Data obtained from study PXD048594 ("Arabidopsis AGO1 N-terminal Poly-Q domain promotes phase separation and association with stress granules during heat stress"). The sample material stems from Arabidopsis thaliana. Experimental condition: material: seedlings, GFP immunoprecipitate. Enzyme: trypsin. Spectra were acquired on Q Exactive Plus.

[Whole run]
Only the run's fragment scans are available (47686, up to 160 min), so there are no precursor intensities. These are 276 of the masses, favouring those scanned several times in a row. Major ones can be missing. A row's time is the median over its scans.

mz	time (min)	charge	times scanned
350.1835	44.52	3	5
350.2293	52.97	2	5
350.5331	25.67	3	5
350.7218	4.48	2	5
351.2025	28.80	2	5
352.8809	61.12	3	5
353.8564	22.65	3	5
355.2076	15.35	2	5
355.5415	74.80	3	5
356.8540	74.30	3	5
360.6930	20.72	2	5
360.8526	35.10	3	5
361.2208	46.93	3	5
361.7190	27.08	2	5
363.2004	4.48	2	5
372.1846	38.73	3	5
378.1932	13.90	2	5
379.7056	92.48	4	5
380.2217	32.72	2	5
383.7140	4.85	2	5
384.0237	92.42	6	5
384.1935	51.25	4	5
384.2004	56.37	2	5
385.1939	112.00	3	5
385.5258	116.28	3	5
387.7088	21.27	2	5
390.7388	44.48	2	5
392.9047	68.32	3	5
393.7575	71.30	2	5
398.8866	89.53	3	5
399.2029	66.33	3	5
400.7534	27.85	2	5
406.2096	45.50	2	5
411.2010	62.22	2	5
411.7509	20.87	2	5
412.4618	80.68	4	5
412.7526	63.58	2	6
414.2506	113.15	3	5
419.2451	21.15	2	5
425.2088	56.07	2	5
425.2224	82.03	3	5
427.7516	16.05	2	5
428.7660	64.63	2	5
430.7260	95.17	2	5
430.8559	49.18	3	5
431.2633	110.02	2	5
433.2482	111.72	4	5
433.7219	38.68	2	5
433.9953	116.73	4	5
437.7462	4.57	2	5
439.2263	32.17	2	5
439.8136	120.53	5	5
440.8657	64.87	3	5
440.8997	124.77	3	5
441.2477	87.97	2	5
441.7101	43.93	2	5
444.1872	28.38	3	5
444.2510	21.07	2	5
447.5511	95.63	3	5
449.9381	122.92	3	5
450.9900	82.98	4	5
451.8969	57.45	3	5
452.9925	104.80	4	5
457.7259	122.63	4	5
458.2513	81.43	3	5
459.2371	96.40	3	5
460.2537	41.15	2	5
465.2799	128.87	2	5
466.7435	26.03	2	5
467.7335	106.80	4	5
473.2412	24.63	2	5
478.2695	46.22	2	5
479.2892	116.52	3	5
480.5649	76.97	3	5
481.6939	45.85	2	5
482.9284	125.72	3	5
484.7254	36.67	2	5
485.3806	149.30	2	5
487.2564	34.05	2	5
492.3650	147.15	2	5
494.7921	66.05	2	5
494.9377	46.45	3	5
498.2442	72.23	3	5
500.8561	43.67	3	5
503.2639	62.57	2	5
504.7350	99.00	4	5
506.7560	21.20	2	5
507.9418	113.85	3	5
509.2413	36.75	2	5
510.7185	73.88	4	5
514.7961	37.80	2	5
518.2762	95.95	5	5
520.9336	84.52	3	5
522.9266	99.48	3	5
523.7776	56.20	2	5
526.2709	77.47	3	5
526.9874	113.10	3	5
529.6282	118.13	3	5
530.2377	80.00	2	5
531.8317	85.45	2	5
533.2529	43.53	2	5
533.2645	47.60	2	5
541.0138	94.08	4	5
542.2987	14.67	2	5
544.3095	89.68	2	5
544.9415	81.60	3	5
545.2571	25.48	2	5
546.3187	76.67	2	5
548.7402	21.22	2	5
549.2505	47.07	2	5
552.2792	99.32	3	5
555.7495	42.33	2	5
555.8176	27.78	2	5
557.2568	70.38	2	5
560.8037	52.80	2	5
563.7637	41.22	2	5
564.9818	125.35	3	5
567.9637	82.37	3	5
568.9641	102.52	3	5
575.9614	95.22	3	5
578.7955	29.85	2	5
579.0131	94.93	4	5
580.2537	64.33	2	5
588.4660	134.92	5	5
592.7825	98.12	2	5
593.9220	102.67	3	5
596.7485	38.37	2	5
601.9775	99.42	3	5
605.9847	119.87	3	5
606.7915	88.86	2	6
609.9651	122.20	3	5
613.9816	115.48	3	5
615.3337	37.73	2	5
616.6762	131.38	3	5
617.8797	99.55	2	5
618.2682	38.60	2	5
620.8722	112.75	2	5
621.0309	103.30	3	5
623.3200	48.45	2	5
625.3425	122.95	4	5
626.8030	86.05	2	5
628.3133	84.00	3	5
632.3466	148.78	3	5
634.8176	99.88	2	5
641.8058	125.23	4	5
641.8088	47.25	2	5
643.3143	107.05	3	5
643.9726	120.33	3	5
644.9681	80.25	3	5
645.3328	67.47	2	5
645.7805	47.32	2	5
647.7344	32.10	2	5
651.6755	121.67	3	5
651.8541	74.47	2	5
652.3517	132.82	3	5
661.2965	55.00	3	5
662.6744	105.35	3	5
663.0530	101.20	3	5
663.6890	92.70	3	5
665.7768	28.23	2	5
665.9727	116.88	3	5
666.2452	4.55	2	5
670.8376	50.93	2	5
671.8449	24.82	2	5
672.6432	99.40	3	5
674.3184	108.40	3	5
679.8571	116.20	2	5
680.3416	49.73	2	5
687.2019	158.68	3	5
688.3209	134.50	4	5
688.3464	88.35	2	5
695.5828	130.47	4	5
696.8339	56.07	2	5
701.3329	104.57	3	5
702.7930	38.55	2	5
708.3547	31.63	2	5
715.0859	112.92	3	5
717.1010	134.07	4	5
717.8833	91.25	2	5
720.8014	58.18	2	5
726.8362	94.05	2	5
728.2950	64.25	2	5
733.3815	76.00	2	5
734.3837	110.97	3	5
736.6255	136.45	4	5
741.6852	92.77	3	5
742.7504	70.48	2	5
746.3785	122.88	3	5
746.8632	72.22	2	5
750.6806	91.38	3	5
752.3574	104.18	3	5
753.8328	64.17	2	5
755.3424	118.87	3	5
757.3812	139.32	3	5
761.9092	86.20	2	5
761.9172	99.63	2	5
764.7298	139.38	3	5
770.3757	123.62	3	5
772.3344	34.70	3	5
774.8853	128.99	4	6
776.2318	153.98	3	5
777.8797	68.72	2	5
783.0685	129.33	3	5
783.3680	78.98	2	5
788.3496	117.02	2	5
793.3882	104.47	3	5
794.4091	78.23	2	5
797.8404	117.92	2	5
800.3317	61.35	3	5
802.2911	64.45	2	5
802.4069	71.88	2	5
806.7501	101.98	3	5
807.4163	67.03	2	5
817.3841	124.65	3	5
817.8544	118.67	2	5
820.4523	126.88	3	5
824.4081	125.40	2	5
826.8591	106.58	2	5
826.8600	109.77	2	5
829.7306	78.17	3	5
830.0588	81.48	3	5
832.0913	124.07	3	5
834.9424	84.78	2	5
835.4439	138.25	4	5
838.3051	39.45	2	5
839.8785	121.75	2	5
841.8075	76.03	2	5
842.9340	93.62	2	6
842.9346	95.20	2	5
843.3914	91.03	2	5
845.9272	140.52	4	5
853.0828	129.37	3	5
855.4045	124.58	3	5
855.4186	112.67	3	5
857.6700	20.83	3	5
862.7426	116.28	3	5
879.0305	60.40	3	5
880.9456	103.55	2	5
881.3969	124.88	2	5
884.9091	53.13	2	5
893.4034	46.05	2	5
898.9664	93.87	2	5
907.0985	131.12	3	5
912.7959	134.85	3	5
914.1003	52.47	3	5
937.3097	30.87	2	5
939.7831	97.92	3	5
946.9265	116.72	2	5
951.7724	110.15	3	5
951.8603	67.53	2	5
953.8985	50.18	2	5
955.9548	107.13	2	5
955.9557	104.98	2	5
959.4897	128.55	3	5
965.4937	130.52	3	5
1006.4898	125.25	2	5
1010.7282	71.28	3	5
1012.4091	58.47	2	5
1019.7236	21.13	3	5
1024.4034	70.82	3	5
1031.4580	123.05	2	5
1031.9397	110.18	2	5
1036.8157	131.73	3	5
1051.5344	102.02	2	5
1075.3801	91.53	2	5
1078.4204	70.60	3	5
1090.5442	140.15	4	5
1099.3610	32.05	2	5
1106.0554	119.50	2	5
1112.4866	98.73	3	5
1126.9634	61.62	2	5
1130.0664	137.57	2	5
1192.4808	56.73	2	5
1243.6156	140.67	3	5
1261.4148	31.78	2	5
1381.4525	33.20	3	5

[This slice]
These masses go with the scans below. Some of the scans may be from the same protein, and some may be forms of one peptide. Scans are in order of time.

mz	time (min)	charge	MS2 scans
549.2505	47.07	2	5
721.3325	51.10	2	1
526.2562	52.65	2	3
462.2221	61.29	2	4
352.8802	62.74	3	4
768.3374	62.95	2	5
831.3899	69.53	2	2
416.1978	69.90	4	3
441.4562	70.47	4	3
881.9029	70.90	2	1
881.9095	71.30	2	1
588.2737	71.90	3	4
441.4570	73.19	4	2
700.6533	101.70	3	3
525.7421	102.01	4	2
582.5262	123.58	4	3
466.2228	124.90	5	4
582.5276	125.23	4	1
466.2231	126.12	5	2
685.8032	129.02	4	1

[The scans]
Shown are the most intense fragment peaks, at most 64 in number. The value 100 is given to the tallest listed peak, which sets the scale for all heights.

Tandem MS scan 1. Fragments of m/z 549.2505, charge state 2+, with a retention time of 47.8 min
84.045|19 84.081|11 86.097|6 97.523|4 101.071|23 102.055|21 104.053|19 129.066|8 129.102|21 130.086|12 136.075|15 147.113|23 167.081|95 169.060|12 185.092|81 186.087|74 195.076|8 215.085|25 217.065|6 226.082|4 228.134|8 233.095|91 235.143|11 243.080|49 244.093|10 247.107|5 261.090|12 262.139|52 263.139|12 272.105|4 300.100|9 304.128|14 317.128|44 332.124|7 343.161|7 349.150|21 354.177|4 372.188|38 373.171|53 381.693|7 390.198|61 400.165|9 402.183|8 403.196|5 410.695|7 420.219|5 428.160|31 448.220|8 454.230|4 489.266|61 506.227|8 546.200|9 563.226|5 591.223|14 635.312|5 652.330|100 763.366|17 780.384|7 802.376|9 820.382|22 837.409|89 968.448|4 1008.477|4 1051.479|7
Identified fragments: 84.045 -> Imm-E-H2O, 84.081 -> Imm-K-NH3, 101.071 -> Imm-Q, 102.055 -> a1, 104.053 -> Imm-M, 129.102 -> y1-H2O, 130.086 -> y1-NH3, 136.075 -> Imm-Y, 147.113 -> y1, 186.087 -> int GQ, 228.134 -> int VQ, 233.095 -> a2, 235.143 -> int YV-CO, 243.080 -> b2-H2O, 244.093 -> int QD, 261.090 -> b2, 262.139 -> y2, 263.139 -> int YV, 300.100 -> b3-H2O, 317.128 -> int MGQ, 343.161 -> int VQD, 349.150 -> int GQY, 372.188 -> y3-H2O, 373.171 -> y3-NH3, 381.693 -> y6-H2O++, 390.198 -> y3, 410.695 -> y7-NH3++, 428.160 -> b4-H2O, 448.220 -> int GQYV, 489.266 -> y4, 506.227 -> int YVQD, 591.223 -> b5-H2O, 652.330 -> y5, 763.366 -> y6-NH3, 780.384 -> y6, 820.382 -> y7-NH3, 837.409 -> y7, 968.448 -> y8
Best match: EMGQYVQDK (99%)
From: Oleosin 20.3 kDa (OL2, Q42431)

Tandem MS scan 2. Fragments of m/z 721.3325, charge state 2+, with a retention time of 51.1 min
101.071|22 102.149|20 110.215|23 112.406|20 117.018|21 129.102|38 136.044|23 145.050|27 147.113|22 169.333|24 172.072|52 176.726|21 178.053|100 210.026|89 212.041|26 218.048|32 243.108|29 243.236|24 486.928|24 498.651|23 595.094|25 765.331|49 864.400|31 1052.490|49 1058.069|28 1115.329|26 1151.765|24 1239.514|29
Identified fragments: 129.102 -> y1-H2O, 147.113 -> y1, 172.072 -> b2, 243.108 -> b3, 765.331 -> y7, 864.400 -> y8, 1052.490 -> y10
Best match: GNAFSTVSTNNDSK (90%)
From: U11/U12 small nuclear ribonucleoprotein 65 kDa protein (SNRNP65, Q8RWV8)

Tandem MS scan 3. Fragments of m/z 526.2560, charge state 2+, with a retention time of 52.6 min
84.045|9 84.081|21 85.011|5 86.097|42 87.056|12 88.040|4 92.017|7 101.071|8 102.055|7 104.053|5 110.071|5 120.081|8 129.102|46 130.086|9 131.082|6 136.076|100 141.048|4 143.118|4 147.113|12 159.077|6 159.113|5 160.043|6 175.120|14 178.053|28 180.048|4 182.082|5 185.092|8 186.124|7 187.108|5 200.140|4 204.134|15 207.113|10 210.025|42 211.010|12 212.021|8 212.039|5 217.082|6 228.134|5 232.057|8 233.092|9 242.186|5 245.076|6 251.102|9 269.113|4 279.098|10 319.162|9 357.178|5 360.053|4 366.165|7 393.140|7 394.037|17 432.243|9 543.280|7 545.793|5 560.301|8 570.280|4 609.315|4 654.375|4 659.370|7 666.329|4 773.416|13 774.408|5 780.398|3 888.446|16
Identified fragments: 84.045 -> Imm-Q-NH3, 84.081 -> Imm-K-NH3, 86.097 -> Imm-L/I, 87.056 -> Imm-N, 88.040 -> Imm-D, 101.071 -> Imm-Q, 129.102 -> y1-H2O, 130.086 -> y1-NH3, 136.076 -> Imm-Y, 147.113 -> y1, 186.124 -> y2-H2O, 187.108 -> y2-NH3, 200.140 -> int VQ-CO, 204.134 -> y2, 228.134 -> int VQ, 251.102 -> a2, 279.098 -> b2, 319.162 -> y3, 357.178 -> int QLD, 393.140 -> b3, 432.243 -> y4, 543.280 -> y5-NH3, 560.301 -> y5, 659.370 -> y6, 773.416 -> y7, 888.446 -> y8
Best match: YN[Deamidated]NVQLDGK (99%)
From: THO complex subunit 4B (ALY2, Q8L719)

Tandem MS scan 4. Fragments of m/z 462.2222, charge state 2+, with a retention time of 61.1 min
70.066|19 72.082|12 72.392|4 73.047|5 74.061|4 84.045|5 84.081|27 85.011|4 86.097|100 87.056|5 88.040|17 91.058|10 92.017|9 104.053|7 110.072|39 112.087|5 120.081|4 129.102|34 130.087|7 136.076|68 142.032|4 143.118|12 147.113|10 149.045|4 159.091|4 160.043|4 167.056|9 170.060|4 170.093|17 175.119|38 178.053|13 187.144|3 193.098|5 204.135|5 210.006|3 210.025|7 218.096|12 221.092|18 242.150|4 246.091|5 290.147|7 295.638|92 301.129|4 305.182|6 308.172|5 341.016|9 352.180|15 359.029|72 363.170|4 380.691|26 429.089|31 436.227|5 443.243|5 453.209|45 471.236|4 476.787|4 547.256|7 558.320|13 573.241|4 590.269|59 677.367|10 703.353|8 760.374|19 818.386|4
Identified fragments: 86.097 -> Imm-L/I, 88.040 -> Imm-D, 110.072 -> Imm-H, 112.087 -> Imm-R-NH3, 136.076 -> Imm-Y, 175.119 -> y1, 193.098 -> a2, 221.092 -> b2, 290.147 -> y2, 295.638 -> y4++, 301.129 -> int HY, 308.172 -> int GIH, 352.180 -> y5++, 380.691 -> y6++, 443.243 -> a4, 453.209 -> y3, 471.236 -> b4, 573.241 -> y4-NH3, 590.269 -> y4, 703.353 -> y5, 760.374 -> y6
Best match: YGIHYDR (99%)
From: THO complex subunit 4B (ALY2, Q8L719)

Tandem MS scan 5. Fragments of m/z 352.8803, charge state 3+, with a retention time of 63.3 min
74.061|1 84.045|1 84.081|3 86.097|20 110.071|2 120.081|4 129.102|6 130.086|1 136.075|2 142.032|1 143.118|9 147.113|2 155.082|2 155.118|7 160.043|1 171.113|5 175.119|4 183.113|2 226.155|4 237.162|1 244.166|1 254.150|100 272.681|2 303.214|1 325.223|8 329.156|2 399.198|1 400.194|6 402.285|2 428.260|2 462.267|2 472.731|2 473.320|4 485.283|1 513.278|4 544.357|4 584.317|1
Identified fragments: 84.081 -> Imm-K-NH3, 86.097 -> Imm-L/I, 175.119 -> y1, 237.162 -> y4++, 272.681 -> y5++, 303.214 -> y2, 329.156 -> b3, 400.194 -> b4, 402.285 -> y3, 473.320 -> y4, 485.283 -> a5, 513.278 -> b5, 544.357 -> y5, 584.317 -> b6
Best match: RGDALAAVKR (99%)
From: THO complex subunit 4B (ALY2, Q8L719)

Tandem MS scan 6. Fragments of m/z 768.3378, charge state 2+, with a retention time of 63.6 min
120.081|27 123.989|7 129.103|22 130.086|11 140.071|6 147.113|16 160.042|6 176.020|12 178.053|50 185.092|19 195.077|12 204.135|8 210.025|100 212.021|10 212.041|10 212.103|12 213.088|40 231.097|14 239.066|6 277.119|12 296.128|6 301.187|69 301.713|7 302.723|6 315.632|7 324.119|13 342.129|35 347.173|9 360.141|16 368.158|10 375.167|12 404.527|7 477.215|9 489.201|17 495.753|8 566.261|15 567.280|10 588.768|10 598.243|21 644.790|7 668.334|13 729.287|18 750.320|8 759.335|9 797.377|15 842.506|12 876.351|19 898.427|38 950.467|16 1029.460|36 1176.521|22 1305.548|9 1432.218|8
Identified fragments: 120.081 -> Imm-F, 129.103 -> y1-H2O, 130.086 -> y1-NH3, 147.113 -> y1, 204.135 -> y2, 213.088 -> b2-H2O, 231.097 -> b2, 277.119 -> int EF, 301.187 -> y3, 342.129 -> b3-H2O, 360.141 -> b3, 368.158 -> int ETH, 489.201 -> b4-H2O, 567.280 -> y5, 588.768 -> y10++, 644.790 -> y11-NH3++, 668.334 -> y6, 759.335 -> precursor-H2O++, 797.377 -> y7, 898.427 -> y8, 1029.460 -> y9, 1176.521 -> y10
Best match: ETEFMTETHEPGK (99%)
From: Oleosin 20.3 kDa (OL2, Q42431)

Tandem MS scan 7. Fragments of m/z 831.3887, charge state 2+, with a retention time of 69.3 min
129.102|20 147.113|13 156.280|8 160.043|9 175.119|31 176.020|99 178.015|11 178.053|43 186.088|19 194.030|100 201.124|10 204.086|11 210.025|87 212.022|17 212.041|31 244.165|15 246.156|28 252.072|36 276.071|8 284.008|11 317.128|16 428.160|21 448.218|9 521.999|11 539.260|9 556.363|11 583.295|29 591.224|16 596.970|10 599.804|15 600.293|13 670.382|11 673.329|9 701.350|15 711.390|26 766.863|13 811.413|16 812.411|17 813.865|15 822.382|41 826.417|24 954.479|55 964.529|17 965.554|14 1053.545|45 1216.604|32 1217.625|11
Against scan 1, the neutral mass is about 564.28 Da heavier. Shifted by that mass: scan 1's y1 to 711.390 (y6 here), y2 to 826.417 (y7 here), y3 to 954.479 (y8 here), y4 to 1053.545 (y9 here), y5 to 1216.604 (y10 here).
Identified fragments: 175.119 -> y1, 246.156 -> y2, 317.128 -> int MGQ, 428.160 -> b4-H2O, 448.218 -> int GQYV, 583.295 -> y5, 591.224 -> b5-H2O, 599.804 -> y10-H2O++, 600.293 -> y10-NH3++, 701.350 -> y12++, 711.390 -> y6, 766.863 -> y13++, 822.382 -> precursor-H2O++, 826.417 -> y7, 954.479 -> y8, 1053.545 -> y9, 1216.604 -> y10
Best match: EMGQYVQDKAHEAR (99%)
From: Oleosin 20.3 kDa (OL2, Q42431)

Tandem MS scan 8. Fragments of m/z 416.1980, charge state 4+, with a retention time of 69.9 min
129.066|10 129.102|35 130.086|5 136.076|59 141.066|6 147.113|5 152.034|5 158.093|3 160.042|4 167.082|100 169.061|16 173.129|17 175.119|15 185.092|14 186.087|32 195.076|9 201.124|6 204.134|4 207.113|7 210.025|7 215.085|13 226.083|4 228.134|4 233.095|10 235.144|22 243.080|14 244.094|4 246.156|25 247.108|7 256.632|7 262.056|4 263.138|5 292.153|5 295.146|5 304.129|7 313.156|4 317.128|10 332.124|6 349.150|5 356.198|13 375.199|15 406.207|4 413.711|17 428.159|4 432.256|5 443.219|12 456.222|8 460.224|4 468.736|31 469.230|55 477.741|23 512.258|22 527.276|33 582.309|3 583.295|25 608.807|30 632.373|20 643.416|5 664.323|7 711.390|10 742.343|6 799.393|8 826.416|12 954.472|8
Same neutral mass as scan 7, at another charge. Shared peaks include that scan's y1, y2, y5, y6, y7 and y8.
Identified fragments: 136.076 -> Imm-Y, 158.093 -> y1-NH3, 175.119 -> y1, 186.087 -> int GQ, 228.134 -> int VQ, 233.095 -> a2, 235.144 -> int YV-CO, 243.080 -> b2-H2O, 244.094 -> int QD, 246.156 -> y2, 256.632 -> y4++, 263.138 -> int YV, 292.153 -> y5++, 317.128 -> int MGQ, 349.150 -> int GQY, 356.198 -> y6++, 375.199 -> y3, 406.207 -> y10+++, 413.711 -> y7++, 428.159 -> b4-H2O, 468.736 -> y8-H2O++, 469.230 -> y8-NH3++, 477.741 -> y8++, 512.258 -> y4, 527.276 -> y9++, 583.295 -> y5, 608.807 -> y10++, 664.323 -> y11-NH3++, 711.390 -> y6, 826.416 -> y7, 954.472 -> y8
Best match: EMGQYVQDKAHEAR (99%)
From: Oleosin 20.3 kDa (OL2, Q42431)

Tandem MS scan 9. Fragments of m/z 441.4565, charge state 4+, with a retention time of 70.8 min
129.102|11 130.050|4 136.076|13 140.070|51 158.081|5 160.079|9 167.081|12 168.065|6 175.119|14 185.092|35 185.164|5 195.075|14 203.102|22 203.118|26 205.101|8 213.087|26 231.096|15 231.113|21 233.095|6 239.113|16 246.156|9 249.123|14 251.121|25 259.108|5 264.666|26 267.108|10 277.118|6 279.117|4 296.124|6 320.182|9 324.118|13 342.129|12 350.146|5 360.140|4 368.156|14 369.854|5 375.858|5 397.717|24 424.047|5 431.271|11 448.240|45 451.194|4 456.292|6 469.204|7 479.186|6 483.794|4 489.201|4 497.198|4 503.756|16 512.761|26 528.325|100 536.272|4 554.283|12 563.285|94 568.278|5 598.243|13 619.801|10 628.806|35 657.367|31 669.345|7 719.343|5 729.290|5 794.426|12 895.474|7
Against scan 6, the neutral mass is about 227.14 Da heavier. Shared peaks include scan 6's b2 and b3. Shifted by that mass: scan 6's y2 to 431.271 (y4 here), y3 to 528.325 (y5 here), y5 to 794.426 (y7 here), y6 to 895.474 (y8 here).
Identified fragments: 175.119 -> y1, 203.102 -> a2, 205.101 -> int MT-CO, 213.087 -> b2-H2O, 231.096 -> b2, 233.095 -> int MT, 239.113 -> int TH, 246.156 -> y2, 249.123 -> int EF-CO, 251.121 -> int FM-CO, 259.108 -> int EF-H2O, 264.666 -> y5++, 267.108 -> int HE, 277.118 -> int EF, 279.117 -> int FM, 320.182 -> y6-H2O++, 342.129 -> b3-H2O, 350.146 -> int ETH-H2O, 360.140 -> b3, 368.156 -> int ETH, 375.858 -> y10+++, 397.717 -> y7++, 431.271 -> y4, 448.240 -> y8++, 469.204 -> int TETH, 489.201 -> b4-H2O, 497.198 -> int ETHE, 503.756 -> y9-H2O++, 512.761 -> y9++, 528.325 -> y5, 554.283 -> y10-H2O++, 563.285 -> y10++, 619.801 -> y11-H2O++, 628.806 -> y11++, 657.367 -> y6, 794.426 -> y7, 895.474 -> y8
Best match: ETEFMTETHEPGKAR (99%)
From: Oleosin 20.3 kDa (OL2, Q42431)

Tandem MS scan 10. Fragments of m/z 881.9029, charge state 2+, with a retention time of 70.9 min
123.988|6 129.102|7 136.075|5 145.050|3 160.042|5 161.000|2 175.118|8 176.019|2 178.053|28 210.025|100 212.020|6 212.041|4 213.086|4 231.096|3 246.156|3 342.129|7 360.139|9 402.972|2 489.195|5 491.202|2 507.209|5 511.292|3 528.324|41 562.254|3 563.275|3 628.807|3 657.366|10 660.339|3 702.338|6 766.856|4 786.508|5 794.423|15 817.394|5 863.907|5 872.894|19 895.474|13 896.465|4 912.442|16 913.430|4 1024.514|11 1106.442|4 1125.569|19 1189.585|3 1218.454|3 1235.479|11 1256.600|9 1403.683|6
Same neutral mass as scan 9, at another charge and at about the same time. Recurring here: scan 9's y1, y2, y5, y6, y7, y8, y10++ and y11++.
Identified fragments: 175.118 -> y1, 213.086 -> b2-H2O, 231.096 -> b2, 246.156 -> y2, 342.129 -> b3-H2O, 360.139 -> b3, 489.195 -> b4-H2O, 507.209 -> b4, 511.292 -> y5-NH3, 528.324 -> y5, 563.275 -> y10++, 628.807 -> y11++, 657.366 -> y6, 702.338 -> y12++, 766.856 -> y13++, 794.423 -> y7, 817.394 -> y14++, 872.894 -> precursor-H2O++, 895.474 -> y8, 1024.514 -> y9, 1106.442 -> b9, 1125.569 -> y10, 1235.479 -> b10, 1256.600 -> y11, 1403.683 -> y12
Best match: ETEFMTETHEPGKAR (99%)
From: Oleosin 20.3 kDa (OL2, Q42431)

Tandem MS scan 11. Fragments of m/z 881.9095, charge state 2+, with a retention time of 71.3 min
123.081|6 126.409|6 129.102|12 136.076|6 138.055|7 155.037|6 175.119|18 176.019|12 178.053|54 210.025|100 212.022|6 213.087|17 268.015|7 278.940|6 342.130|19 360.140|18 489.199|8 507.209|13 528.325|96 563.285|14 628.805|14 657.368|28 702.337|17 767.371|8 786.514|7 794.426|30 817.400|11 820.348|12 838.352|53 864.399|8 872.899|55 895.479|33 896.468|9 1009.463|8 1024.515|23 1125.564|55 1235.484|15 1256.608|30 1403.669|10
The same neutral mass as scan 9, in a different charge state and at about the same time. Shared peaks include that scan's b3, y1, y5, y6, y7, y8, y10++ and y11++.
Identified fragments: 175.119 -> y1, 213.087 -> b2-H2O, 342.130 -> b3-H2O, 360.140 -> b3, 489.199 -> b4-H2O, 507.209 -> b4, 528.325 -> y5, 563.285 -> y10++, 628.805 -> y11++, 657.368 -> y6, 702.337 -> y12++, 794.426 -> y7, 872.899 -> precursor-H2O++, 895.479 -> y8, 1024.515 -> y9, 1125.564 -> y10, 1235.484 -> b10, 1256.608 -> y11, 1403.669 -> y12
Best match: ETEFMTETHEPGKAR (99%)
From: Oleosin 20.3 kDa (OL2, Q42431)

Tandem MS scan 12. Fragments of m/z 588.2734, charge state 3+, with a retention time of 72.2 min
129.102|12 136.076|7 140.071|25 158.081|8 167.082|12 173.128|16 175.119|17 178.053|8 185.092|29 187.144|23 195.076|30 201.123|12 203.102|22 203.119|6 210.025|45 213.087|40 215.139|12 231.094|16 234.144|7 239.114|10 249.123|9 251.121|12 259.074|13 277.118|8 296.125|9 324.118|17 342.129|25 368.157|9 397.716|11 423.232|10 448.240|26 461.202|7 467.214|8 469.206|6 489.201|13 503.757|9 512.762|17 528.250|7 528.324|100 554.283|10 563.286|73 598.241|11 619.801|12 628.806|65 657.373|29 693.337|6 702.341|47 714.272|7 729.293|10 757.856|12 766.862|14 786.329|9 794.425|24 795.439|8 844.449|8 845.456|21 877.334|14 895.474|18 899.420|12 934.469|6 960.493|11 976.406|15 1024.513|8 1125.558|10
The same neutral mass as scan 9, in a different charge state. Recurring here: that scan's y6, y7, y7++, y8, y8++, y9++, y10++ and y11++.
Identified fragments: 175.119 -> y1, 203.102 -> a2, 213.087 -> b2-H2O, 231.094 -> b2, 239.114 -> int TH, 249.123 -> int EF-CO, 277.118 -> int EF, 342.129 -> b3-H2O, 368.157 -> int ETH, 397.716 -> y7++, 448.240 -> y8++, 469.206 -> int TETH, 489.201 -> b4-H2O, 503.757 -> y9-H2O++, 512.762 -> y9++, 528.324 -> y5, 554.283 -> y10-H2O++, 563.286 -> y10++, 619.801 -> y11-H2O++, 628.806 -> y11++, 657.373 -> y6, 693.337 -> y12-H2O++, 702.341 -> y12++, 757.856 -> y13-H2O++, 766.862 -> y13++, 794.425 -> y7, 895.474 -> y8, 1024.513 -> y9, 1125.558 -> y10
Best match: ETEFMTETHEPGKAR (99%)
From: Oleosin 20.3 kDa (OL2, Q42431)

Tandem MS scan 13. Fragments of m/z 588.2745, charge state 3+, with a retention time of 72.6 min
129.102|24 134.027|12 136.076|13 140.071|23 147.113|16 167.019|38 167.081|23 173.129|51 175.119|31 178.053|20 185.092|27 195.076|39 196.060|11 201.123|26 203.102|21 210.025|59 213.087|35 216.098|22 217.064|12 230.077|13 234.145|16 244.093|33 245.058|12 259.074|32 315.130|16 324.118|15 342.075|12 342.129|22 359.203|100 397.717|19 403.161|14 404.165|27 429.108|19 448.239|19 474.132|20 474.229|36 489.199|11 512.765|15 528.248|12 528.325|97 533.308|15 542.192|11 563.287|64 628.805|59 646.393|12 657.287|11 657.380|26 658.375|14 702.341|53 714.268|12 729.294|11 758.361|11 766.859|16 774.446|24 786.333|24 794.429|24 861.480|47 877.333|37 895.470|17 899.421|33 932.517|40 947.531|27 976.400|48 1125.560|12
Same neutral mass as scan 11, in a different charge state. Shared peaks include scan 11's y1, y5, y7, y8, y10, y10++, y11++ and y12++.
Identified fragments: 175.119 -> y1, 203.102 -> a2, 213.087 -> b2-H2O, 342.129 -> b3-H2O, 397.717 -> y7++, 448.239 -> y8++, 489.199 -> b4-H2O, 512.765 -> y9++, 528.325 -> y5, 563.287 -> y10++, 628.805 -> y11++, 702.341 -> y12++, 766.859 -> y13++, 786.333 -> b14-NH3++, 794.429 -> y7, 895.470 -> y8, 1125.560 -> y10
Best match: ETEFMTETHEPGKAR (99%)
From: Oleosin 20.3 kDa (OL2, Q42431)

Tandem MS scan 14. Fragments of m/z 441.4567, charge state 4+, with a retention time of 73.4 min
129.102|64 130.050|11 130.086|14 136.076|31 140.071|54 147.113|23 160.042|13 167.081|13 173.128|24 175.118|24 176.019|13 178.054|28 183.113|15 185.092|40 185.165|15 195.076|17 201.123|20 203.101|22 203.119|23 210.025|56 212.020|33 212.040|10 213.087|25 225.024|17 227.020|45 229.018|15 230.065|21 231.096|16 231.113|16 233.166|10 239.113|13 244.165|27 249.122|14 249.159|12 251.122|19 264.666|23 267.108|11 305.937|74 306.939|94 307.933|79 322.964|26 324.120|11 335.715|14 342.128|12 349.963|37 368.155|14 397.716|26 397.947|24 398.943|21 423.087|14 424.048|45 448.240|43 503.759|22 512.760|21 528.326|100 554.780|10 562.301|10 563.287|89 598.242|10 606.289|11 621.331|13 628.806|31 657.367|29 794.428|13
The same neutral mass as scan 12, at another charge. The peaks in common include scan 12's y5, y6, y7, y7++, y8++, y9++, y10++ and y11++.
Identified fragments: 175.118 -> y1, 203.101 -> a2, 213.087 -> b2-H2O, 231.096 -> b2, 264.666 -> y5++, 342.128 -> b3-H2O, 368.155 -> int ETH, 397.716 -> y7++, 448.240 -> y8++, 503.759 -> y9-H2O++, 512.760 -> y9++, 528.326 -> y5, 554.780 -> y10-NH3++, 563.287 -> y10++, 628.806 -> y11++, 657.367 -> y6, 794.428 -> y7
Best match: ETEFMTETHEPGKAR (99%)
From: Oleosin 20.3 kDa (OL2, Q42431)

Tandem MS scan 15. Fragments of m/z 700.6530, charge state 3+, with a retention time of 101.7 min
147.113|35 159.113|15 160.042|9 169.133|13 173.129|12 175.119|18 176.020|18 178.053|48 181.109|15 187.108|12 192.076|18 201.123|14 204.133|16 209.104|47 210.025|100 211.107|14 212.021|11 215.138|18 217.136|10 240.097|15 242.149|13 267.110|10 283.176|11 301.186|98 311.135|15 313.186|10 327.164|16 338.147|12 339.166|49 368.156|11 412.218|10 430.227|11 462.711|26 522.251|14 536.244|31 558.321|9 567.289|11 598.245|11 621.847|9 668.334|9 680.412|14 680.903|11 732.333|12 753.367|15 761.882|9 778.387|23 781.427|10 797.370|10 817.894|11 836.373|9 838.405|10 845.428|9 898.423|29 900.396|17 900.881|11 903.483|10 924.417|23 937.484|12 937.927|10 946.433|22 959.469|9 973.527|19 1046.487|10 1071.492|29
Against scan 6, the neutral mass is about 564.28 Da heavier. The peaks in common include scan 6's y1, y2, y3, y5, y6, y7 and y8. Moved by the same mass: that scan's b3 to 924.417 (b8 here).
Identified fragments: 147.113 -> y1, 181.109 -> a2, 187.108 -> y2-NH3, 204.133 -> y2, 209.104 -> b2, 283.176 -> y3-H2O, 301.186 -> y3, 338.147 -> b3, 368.156 -> int ETH, 412.218 -> y4-H2O, 430.227 -> y4, 462.711 -> b8++, 536.244 -> b9++, 567.289 -> y5, 668.334 -> y6, 797.370 -> y7, 898.423 -> y8, 900.396 -> b15++, 924.417 -> b8, 937.927 -> y16-NH3++, 946.433 -> y16++, 1071.492 -> b9
Best match: AHEARETEFMTETHEPGK (99%)
From: Oleosin 20.3 kDa (OL2, Q42431)

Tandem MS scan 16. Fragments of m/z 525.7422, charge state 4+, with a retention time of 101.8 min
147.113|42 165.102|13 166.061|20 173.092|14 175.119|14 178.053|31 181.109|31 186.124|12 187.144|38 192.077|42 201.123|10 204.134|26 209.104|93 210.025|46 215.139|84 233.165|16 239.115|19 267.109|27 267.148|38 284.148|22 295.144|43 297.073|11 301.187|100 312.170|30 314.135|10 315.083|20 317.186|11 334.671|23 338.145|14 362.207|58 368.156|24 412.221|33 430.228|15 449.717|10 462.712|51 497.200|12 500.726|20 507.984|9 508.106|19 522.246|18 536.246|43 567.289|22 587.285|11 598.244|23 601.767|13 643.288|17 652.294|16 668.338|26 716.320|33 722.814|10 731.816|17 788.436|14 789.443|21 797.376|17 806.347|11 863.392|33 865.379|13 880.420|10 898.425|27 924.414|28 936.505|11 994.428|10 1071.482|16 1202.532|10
Same neutral mass as scan 15, at another charge and at about the same time. Recurring here: that scan's y1, y2, y3, y4, y5, y6, y7 and y8.
Identified fragments: 147.113 -> y1, 181.109 -> a2, 186.124 -> y2-H2O, 204.134 -> y2, 209.104 -> b2, 239.115 -> int TH, 267.109 -> int HE, 284.148 -> y5++, 301.187 -> y3, 334.671 -> y6++, 338.145 -> b3, 368.156 -> int ETH, 412.221 -> y4-H2O, 430.228 -> y4, 449.717 -> y8++, 462.712 -> b8++, 497.200 -> int ETHE, 507.984 -> y17++++, 536.246 -> b9++, 567.289 -> y5, 601.767 -> b10++, 643.288 -> b11-H2O++, 652.294 -> b11++, 668.338 -> y6, 797.376 -> y7, 880.420 -> y8-H2O, 898.425 -> y8, 924.414 -> b8, 1071.482 -> b9, 1202.532 -> b10
Best match: AHEARETEFMTETHEPGK (99%)
From: Oleosin 20.3 kDa (OL2, Q42431)

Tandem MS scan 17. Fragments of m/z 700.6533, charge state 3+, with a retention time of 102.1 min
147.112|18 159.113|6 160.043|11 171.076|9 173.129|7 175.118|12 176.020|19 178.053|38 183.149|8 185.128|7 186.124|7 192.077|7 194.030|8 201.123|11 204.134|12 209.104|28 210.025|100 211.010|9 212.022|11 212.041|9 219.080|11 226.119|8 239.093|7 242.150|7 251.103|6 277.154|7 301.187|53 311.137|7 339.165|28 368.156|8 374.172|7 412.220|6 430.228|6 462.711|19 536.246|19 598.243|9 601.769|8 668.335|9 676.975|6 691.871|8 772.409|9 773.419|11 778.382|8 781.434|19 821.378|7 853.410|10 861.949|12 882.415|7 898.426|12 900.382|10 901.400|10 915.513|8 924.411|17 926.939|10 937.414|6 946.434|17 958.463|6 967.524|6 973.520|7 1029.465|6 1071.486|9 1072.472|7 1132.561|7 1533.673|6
Same precursor as scan 15 and at about the same time. Shared peaks include scan 15's b15++, y1, y2, y3, y4, y6, y8 and y16++.
Identified fragments: 147.112 -> y1, 186.124 -> y2-H2O, 204.134 -> y2, 209.104 -> b2, 301.187 -> y3, 368.156 -> int ETH, 412.220 -> y4-H2O, 430.228 -> y4, 462.711 -> b8++, 536.246 -> b9++, 601.769 -> b10++, 668.335 -> y6, 676.975 -> y17+++, 898.426 -> y8, 900.382 -> b15++, 924.411 -> b8, 937.414 -> y16-H2O++, 946.434 -> y16++, 1029.465 -> y9, 1071.486 -> b9, 1533.673 -> b13
Best match: AHEARETEFMTETHEPGK (99%)
From: Oleosin 20.3 kDa (OL2, Q42431)

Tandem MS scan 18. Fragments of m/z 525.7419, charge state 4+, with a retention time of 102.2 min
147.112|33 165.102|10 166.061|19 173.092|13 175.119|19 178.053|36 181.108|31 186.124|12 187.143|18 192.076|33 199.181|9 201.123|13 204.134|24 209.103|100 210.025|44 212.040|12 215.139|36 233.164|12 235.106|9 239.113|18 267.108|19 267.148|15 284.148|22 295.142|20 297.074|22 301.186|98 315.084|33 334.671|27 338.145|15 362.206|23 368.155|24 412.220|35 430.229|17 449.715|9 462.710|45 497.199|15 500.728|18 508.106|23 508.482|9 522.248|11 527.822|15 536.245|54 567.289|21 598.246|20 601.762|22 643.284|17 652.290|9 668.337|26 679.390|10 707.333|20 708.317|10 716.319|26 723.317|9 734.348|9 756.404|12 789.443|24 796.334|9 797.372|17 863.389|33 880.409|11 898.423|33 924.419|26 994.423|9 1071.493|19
The same neutral mass as scan 17, in a different charge state and at about the same time. Recurring here: that scan's b9++, b10++, y1, y2, y3, y4, y6 and y8.
Identified fragments: 147.112 -> y1, 181.108 -> a2, 186.124 -> y2-H2O, 204.134 -> y2, 209.103 -> b2, 239.113 -> int TH, 267.108 -> int HE, 284.148 -> y5++, 301.186 -> y3, 334.671 -> y6++, 338.145 -> b3, 368.155 -> int ETH, 412.220 -> y4-H2O, 430.229 -> y4, 449.715 -> y8++, 462.710 -> b8++, 497.199 -> int ETHE, 536.245 -> b9++, 567.289 -> y5, 601.762 -> b10++, 643.284 -> b11-H2O++, 652.290 -> b11++, 668.337 -> y6, 797.372 -> y7, 880.409 -> y8-H2O, 898.423 -> y8, 924.419 -> b8, 1071.493 -> b9
Best match: AHEARETEFMTETHEPGK (99%)
From: Oleosin 20.3 kDa (OL2, Q42431)

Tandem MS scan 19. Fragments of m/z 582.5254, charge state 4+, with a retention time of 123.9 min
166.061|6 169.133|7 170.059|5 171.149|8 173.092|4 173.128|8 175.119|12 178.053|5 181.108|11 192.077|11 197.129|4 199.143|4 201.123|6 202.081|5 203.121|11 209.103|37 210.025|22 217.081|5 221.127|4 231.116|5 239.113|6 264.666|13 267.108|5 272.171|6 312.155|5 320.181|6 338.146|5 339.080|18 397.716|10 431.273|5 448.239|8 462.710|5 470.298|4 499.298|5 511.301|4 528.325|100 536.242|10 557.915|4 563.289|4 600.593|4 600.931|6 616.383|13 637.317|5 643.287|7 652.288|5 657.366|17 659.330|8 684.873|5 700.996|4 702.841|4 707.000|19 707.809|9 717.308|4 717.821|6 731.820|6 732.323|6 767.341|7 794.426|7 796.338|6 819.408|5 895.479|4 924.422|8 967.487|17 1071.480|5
Against scan 16, this peptide measures about 227.13 Da heavier. The peaks in common include that scan's b2, b3, b8, b8++, b9, b9++ and b11++. Moved by the same mass, divided by the ion's charge: scan 16's y2 to 431.273 (y4 here), y3 to 528.325 (y5 here), y4 to 657.366 (y6 here), y5 to 794.426 (y7 here), y5++ to 397.716 (y7++ here).
Identified fragments: 175.119 -> y1, 181.108 -> a2, 209.103 -> b2, 239.113 -> int TH, 264.666 -> y5++, 267.108 -> int HE, 320.181 -> y6-H2O++, 338.146 -> b3, 397.716 -> y7++, 431.273 -> y4, 448.239 -> y8++, 462.710 -> b8++, 511.301 -> y5-NH3, 528.325 -> y5, 536.242 -> b9++, 563.289 -> y10++, 600.593 -> b15+++, 600.931 -> b15+++ M+1, 643.287 -> b11-H2O++, 652.288 -> b11++, 657.366 -> y6, 707.000 -> y18+++, 707.809 -> b12-H2O++, 767.341 -> b13++, 794.426 -> y7, 895.479 -> y8, 924.422 -> b8, 1071.480 -> b9
Best match: AHEARETEFMTETHEPGKAR (99%)
From: Oleosin 20.3 kDa (OL2, Q42431)

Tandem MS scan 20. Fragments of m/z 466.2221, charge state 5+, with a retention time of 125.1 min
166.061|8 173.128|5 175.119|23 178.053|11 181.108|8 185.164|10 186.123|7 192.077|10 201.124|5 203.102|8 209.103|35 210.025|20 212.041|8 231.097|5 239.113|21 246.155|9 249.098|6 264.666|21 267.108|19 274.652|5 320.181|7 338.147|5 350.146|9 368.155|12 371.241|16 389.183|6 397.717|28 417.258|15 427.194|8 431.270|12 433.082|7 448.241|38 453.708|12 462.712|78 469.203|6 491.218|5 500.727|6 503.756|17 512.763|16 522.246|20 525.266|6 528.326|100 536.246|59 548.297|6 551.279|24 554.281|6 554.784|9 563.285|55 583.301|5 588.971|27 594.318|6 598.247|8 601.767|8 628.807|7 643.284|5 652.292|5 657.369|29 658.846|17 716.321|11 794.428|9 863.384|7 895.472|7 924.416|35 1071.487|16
The same neutral mass as scan 19, in a different charge state. Recurring here: scan 19's y5, y5++, y6, y7, y7++, y8, y8++ and y10++.
Identified fragments: 175.119 -> y1, 181.108 -> a2, 186.123 -> int GK, 203.102 -> int ET-CO, 209.103 -> b2, 231.097 -> int ET, 239.113 -> int TH, 246.155 -> y2, 249.098 -> int HE-H2O, 264.666 -> y5++, 267.108 -> int HE, 320.181 -> y6-H2O++, 338.147 -> b3, 350.146 -> int ETH-H2O, 368.155 -> int ETH, 389.183 -> b7-H2O++, 397.717 -> y7++, 431.270 -> y4, 448.241 -> y8++, 453.708 -> b8-H2O++, 462.712 -> b8++, 469.203 -> int TETH, 503.756 -> y9-H2O++, 512.763 -> y9++, 528.326 -> y5, 536.246 -> b9++, 554.281 -> y10-H2O++, 563.285 -> y10++, 601.767 -> b10++, 628.807 -> y11++, 643.284 -> b11-H2O++, 652.292 -> b11++, 657.369 -> y6, 794.428 -> y7, 895.472 -> y8, 924.416 -> b8, 1071.487 -> b9
Best match: AHEARETEFMTETHEPGKAR (99%)
From: Oleosin 20.3 kDa (OL2, Q42431)

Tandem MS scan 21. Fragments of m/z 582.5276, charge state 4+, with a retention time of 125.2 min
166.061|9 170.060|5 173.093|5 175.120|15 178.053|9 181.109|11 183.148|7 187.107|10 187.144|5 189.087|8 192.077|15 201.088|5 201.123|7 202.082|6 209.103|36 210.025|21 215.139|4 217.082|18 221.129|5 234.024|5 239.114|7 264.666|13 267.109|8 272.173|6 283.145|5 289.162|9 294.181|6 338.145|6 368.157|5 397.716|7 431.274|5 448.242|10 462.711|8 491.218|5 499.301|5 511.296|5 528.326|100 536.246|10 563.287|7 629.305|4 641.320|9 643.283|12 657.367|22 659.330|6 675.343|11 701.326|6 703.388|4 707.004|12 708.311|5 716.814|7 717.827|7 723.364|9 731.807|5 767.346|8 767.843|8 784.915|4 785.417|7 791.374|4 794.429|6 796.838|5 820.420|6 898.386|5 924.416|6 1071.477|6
Same neutral mass as scan 20, at another charge and at about the same time. The peaks in common include that scan's y4, y5, y5++, y6, y7, y7++, y8++ and y10++.
Identified fragments: 173.093 -> int EA-CO, 175.120 -> y1, 181.109 -> a2, 201.088 -> int EA, 209.103 -> b2, 239.114 -> int TH, 264.666 -> y5++, 267.109 -> int HE, 283.145 -> b5++, 338.145 -> b3, 368.157 -> int ETH, 397.716 -> y7++, 431.274 -> y4, 448.242 -> y8++, 462.711 -> b8++, 511.296 -> y5-NH3, 528.326 -> y5, 536.246 -> b9++, 563.287 -> y10++, 643.283 -> b11-H2O++, 657.367 -> y6, 707.004 -> y18+++, 716.814 -> b12++, 767.346 -> b13++, 767.843 -> b13++ M+1, 794.429 -> y7, 924.416 -> b8, 1071.477 -> b9
Best match: AHEARETEFMTETHEPGKAR (99%)
From: Oleosin 20.3 kDa (OL2, Q42431)

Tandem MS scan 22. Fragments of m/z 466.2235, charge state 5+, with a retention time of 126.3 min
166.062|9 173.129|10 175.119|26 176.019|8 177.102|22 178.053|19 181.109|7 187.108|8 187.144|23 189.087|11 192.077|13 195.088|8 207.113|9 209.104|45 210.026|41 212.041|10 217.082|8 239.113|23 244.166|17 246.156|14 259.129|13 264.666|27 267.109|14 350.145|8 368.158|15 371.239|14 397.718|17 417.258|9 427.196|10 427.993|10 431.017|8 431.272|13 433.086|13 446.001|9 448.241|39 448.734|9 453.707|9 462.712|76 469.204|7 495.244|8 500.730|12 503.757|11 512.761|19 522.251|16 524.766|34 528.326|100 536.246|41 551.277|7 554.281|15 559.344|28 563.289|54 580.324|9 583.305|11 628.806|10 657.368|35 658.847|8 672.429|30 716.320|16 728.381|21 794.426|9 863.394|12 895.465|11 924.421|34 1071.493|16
The same neutral mass as scan 21, in a different charge state. The peaks in common include scan 21's y4, y5, y5++, y6, y7, y7++, y8++ and y10++.
Identified fragments: 175.119 -> y1, 181.109 -> a2, 209.104 -> b2, 239.113 -> int TH, 246.156 -> y2, 264.666 -> y5++, 267.109 -> int HE, 350.145 -> int ETH-H2O, 368.158 -> int ETH, 397.718 -> y7++, 431.272 -> y4, 448.241 -> y8++, 453.707 -> b8-H2O++, 462.712 -> b8++, 469.204 -> int TETH, 503.757 -> y9-H2O++, 512.761 -> y9++, 528.326 -> y5, 536.246 -> b9++, 554.281 -> y10-H2O++, 563.289 -> y10++, 628.806 -> y11++, 657.368 -> y6, 794.426 -> y7, 924.421 -> b8, 1071.493 -> b9
Best match: AHEARETEFMTETHEPGKAR (99%)
From: Oleosin 20.3 kDa (OL2, Q42431)

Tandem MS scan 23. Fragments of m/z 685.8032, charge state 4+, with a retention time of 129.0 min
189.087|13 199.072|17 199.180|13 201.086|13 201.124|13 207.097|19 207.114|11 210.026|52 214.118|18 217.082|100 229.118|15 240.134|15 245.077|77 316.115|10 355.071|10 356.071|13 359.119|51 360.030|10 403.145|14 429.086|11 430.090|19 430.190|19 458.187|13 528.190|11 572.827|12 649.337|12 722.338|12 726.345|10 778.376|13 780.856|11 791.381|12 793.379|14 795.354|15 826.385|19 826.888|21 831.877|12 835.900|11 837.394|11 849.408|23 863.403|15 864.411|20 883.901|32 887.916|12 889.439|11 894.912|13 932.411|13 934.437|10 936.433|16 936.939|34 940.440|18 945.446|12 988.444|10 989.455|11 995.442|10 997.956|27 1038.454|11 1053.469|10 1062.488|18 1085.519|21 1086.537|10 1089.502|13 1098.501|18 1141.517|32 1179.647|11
Identified fragments: 189.087 -> y2-H2O, 201.086 -> int AE, 201.124 -> int DL-CO, 207.097 -> y2, 214.118 -> int NV, 217.082 -> a2, 229.118 -> int DL, 245.077 -> b2, 316.115 -> int AED, 359.119 -> b3, 403.145 -> int SAED, 430.190 -> a4, 458.187 -> b4, 528.190 -> b5-NH3, 726.345 -> y12++, 795.354 -> y7, 826.385 -> y14++, 826.888 -> y14++ M+1, 883.901 -> y15++, 932.411 -> y8, 940.440 -> y16++, 997.956 -> y17++, 1053.469 -> y18-H2O++, 1141.517 -> y20++
Best match: DENVSAEDLDAELDKYHKEAMETS picked at isotope +1 (99%)
From: THO complex subunit 4B (ALY2, Q8L719)

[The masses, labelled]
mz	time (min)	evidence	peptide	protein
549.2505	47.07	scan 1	EMGQYVQDK	OL2
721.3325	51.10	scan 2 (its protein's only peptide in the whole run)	GNAFSTVSTNNDSK	SNRNP65 (rests on one peptide)
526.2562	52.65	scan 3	YN[Deamidated]NVQLDGK	ALY2
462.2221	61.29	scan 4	YGIHYDR	ALY2
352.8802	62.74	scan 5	RGDALAAVKR	ALY2
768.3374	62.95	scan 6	ETEFMTETHEPGK	OL2
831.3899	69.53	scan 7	EMGQYVQDKAHEAR	OL2
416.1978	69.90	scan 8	EMGQYVQDKAHEAR	OL2
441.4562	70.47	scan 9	ETEFMTETHEPGKAR	OL2
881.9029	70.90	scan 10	ETEFMTETHEPGKAR	OL2
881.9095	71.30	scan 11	ETEFMTETHEPGKAR	OL2
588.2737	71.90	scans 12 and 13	ETEFMTETHEPGKAR	OL2
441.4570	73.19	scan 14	ETEFMTETHEPGKAR	OL2
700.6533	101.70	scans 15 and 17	AHEARETEFMTETHEPGK	OL2
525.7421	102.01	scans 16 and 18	AHEARETEFMTETHEPGK	OL2
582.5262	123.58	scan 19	AHEARETEFMTETHEPGKAR	OL2
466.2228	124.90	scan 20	AHEARETEFMTETHEPGKAR	OL2
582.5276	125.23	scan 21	AHEARETEFMTETHEPGKAR	OL2
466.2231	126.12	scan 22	AHEARETEFMTETHEPGKAR	OL2
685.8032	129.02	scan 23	DENVSAEDLDAELDKYHKEAMETS picked at isotope +1	ALY2

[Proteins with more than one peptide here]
- Scans 1, 6, 7, 8, 9, 10, 11, 12, 13, 14, 15, 16, 17, 18, 19, 20, 21 and 22: 6 peptides of Oleosin 20.3 kDa (OL2, Q42431). These scans cover residues 160-188 of its 191 residues.
- Scans 3, 4, 5 and 23: 4 peptides of THO complex subunit 4B (ALY2, Q8L719). These scans cover residues 137-143, 158-176 and 269-292 of its 292 residues.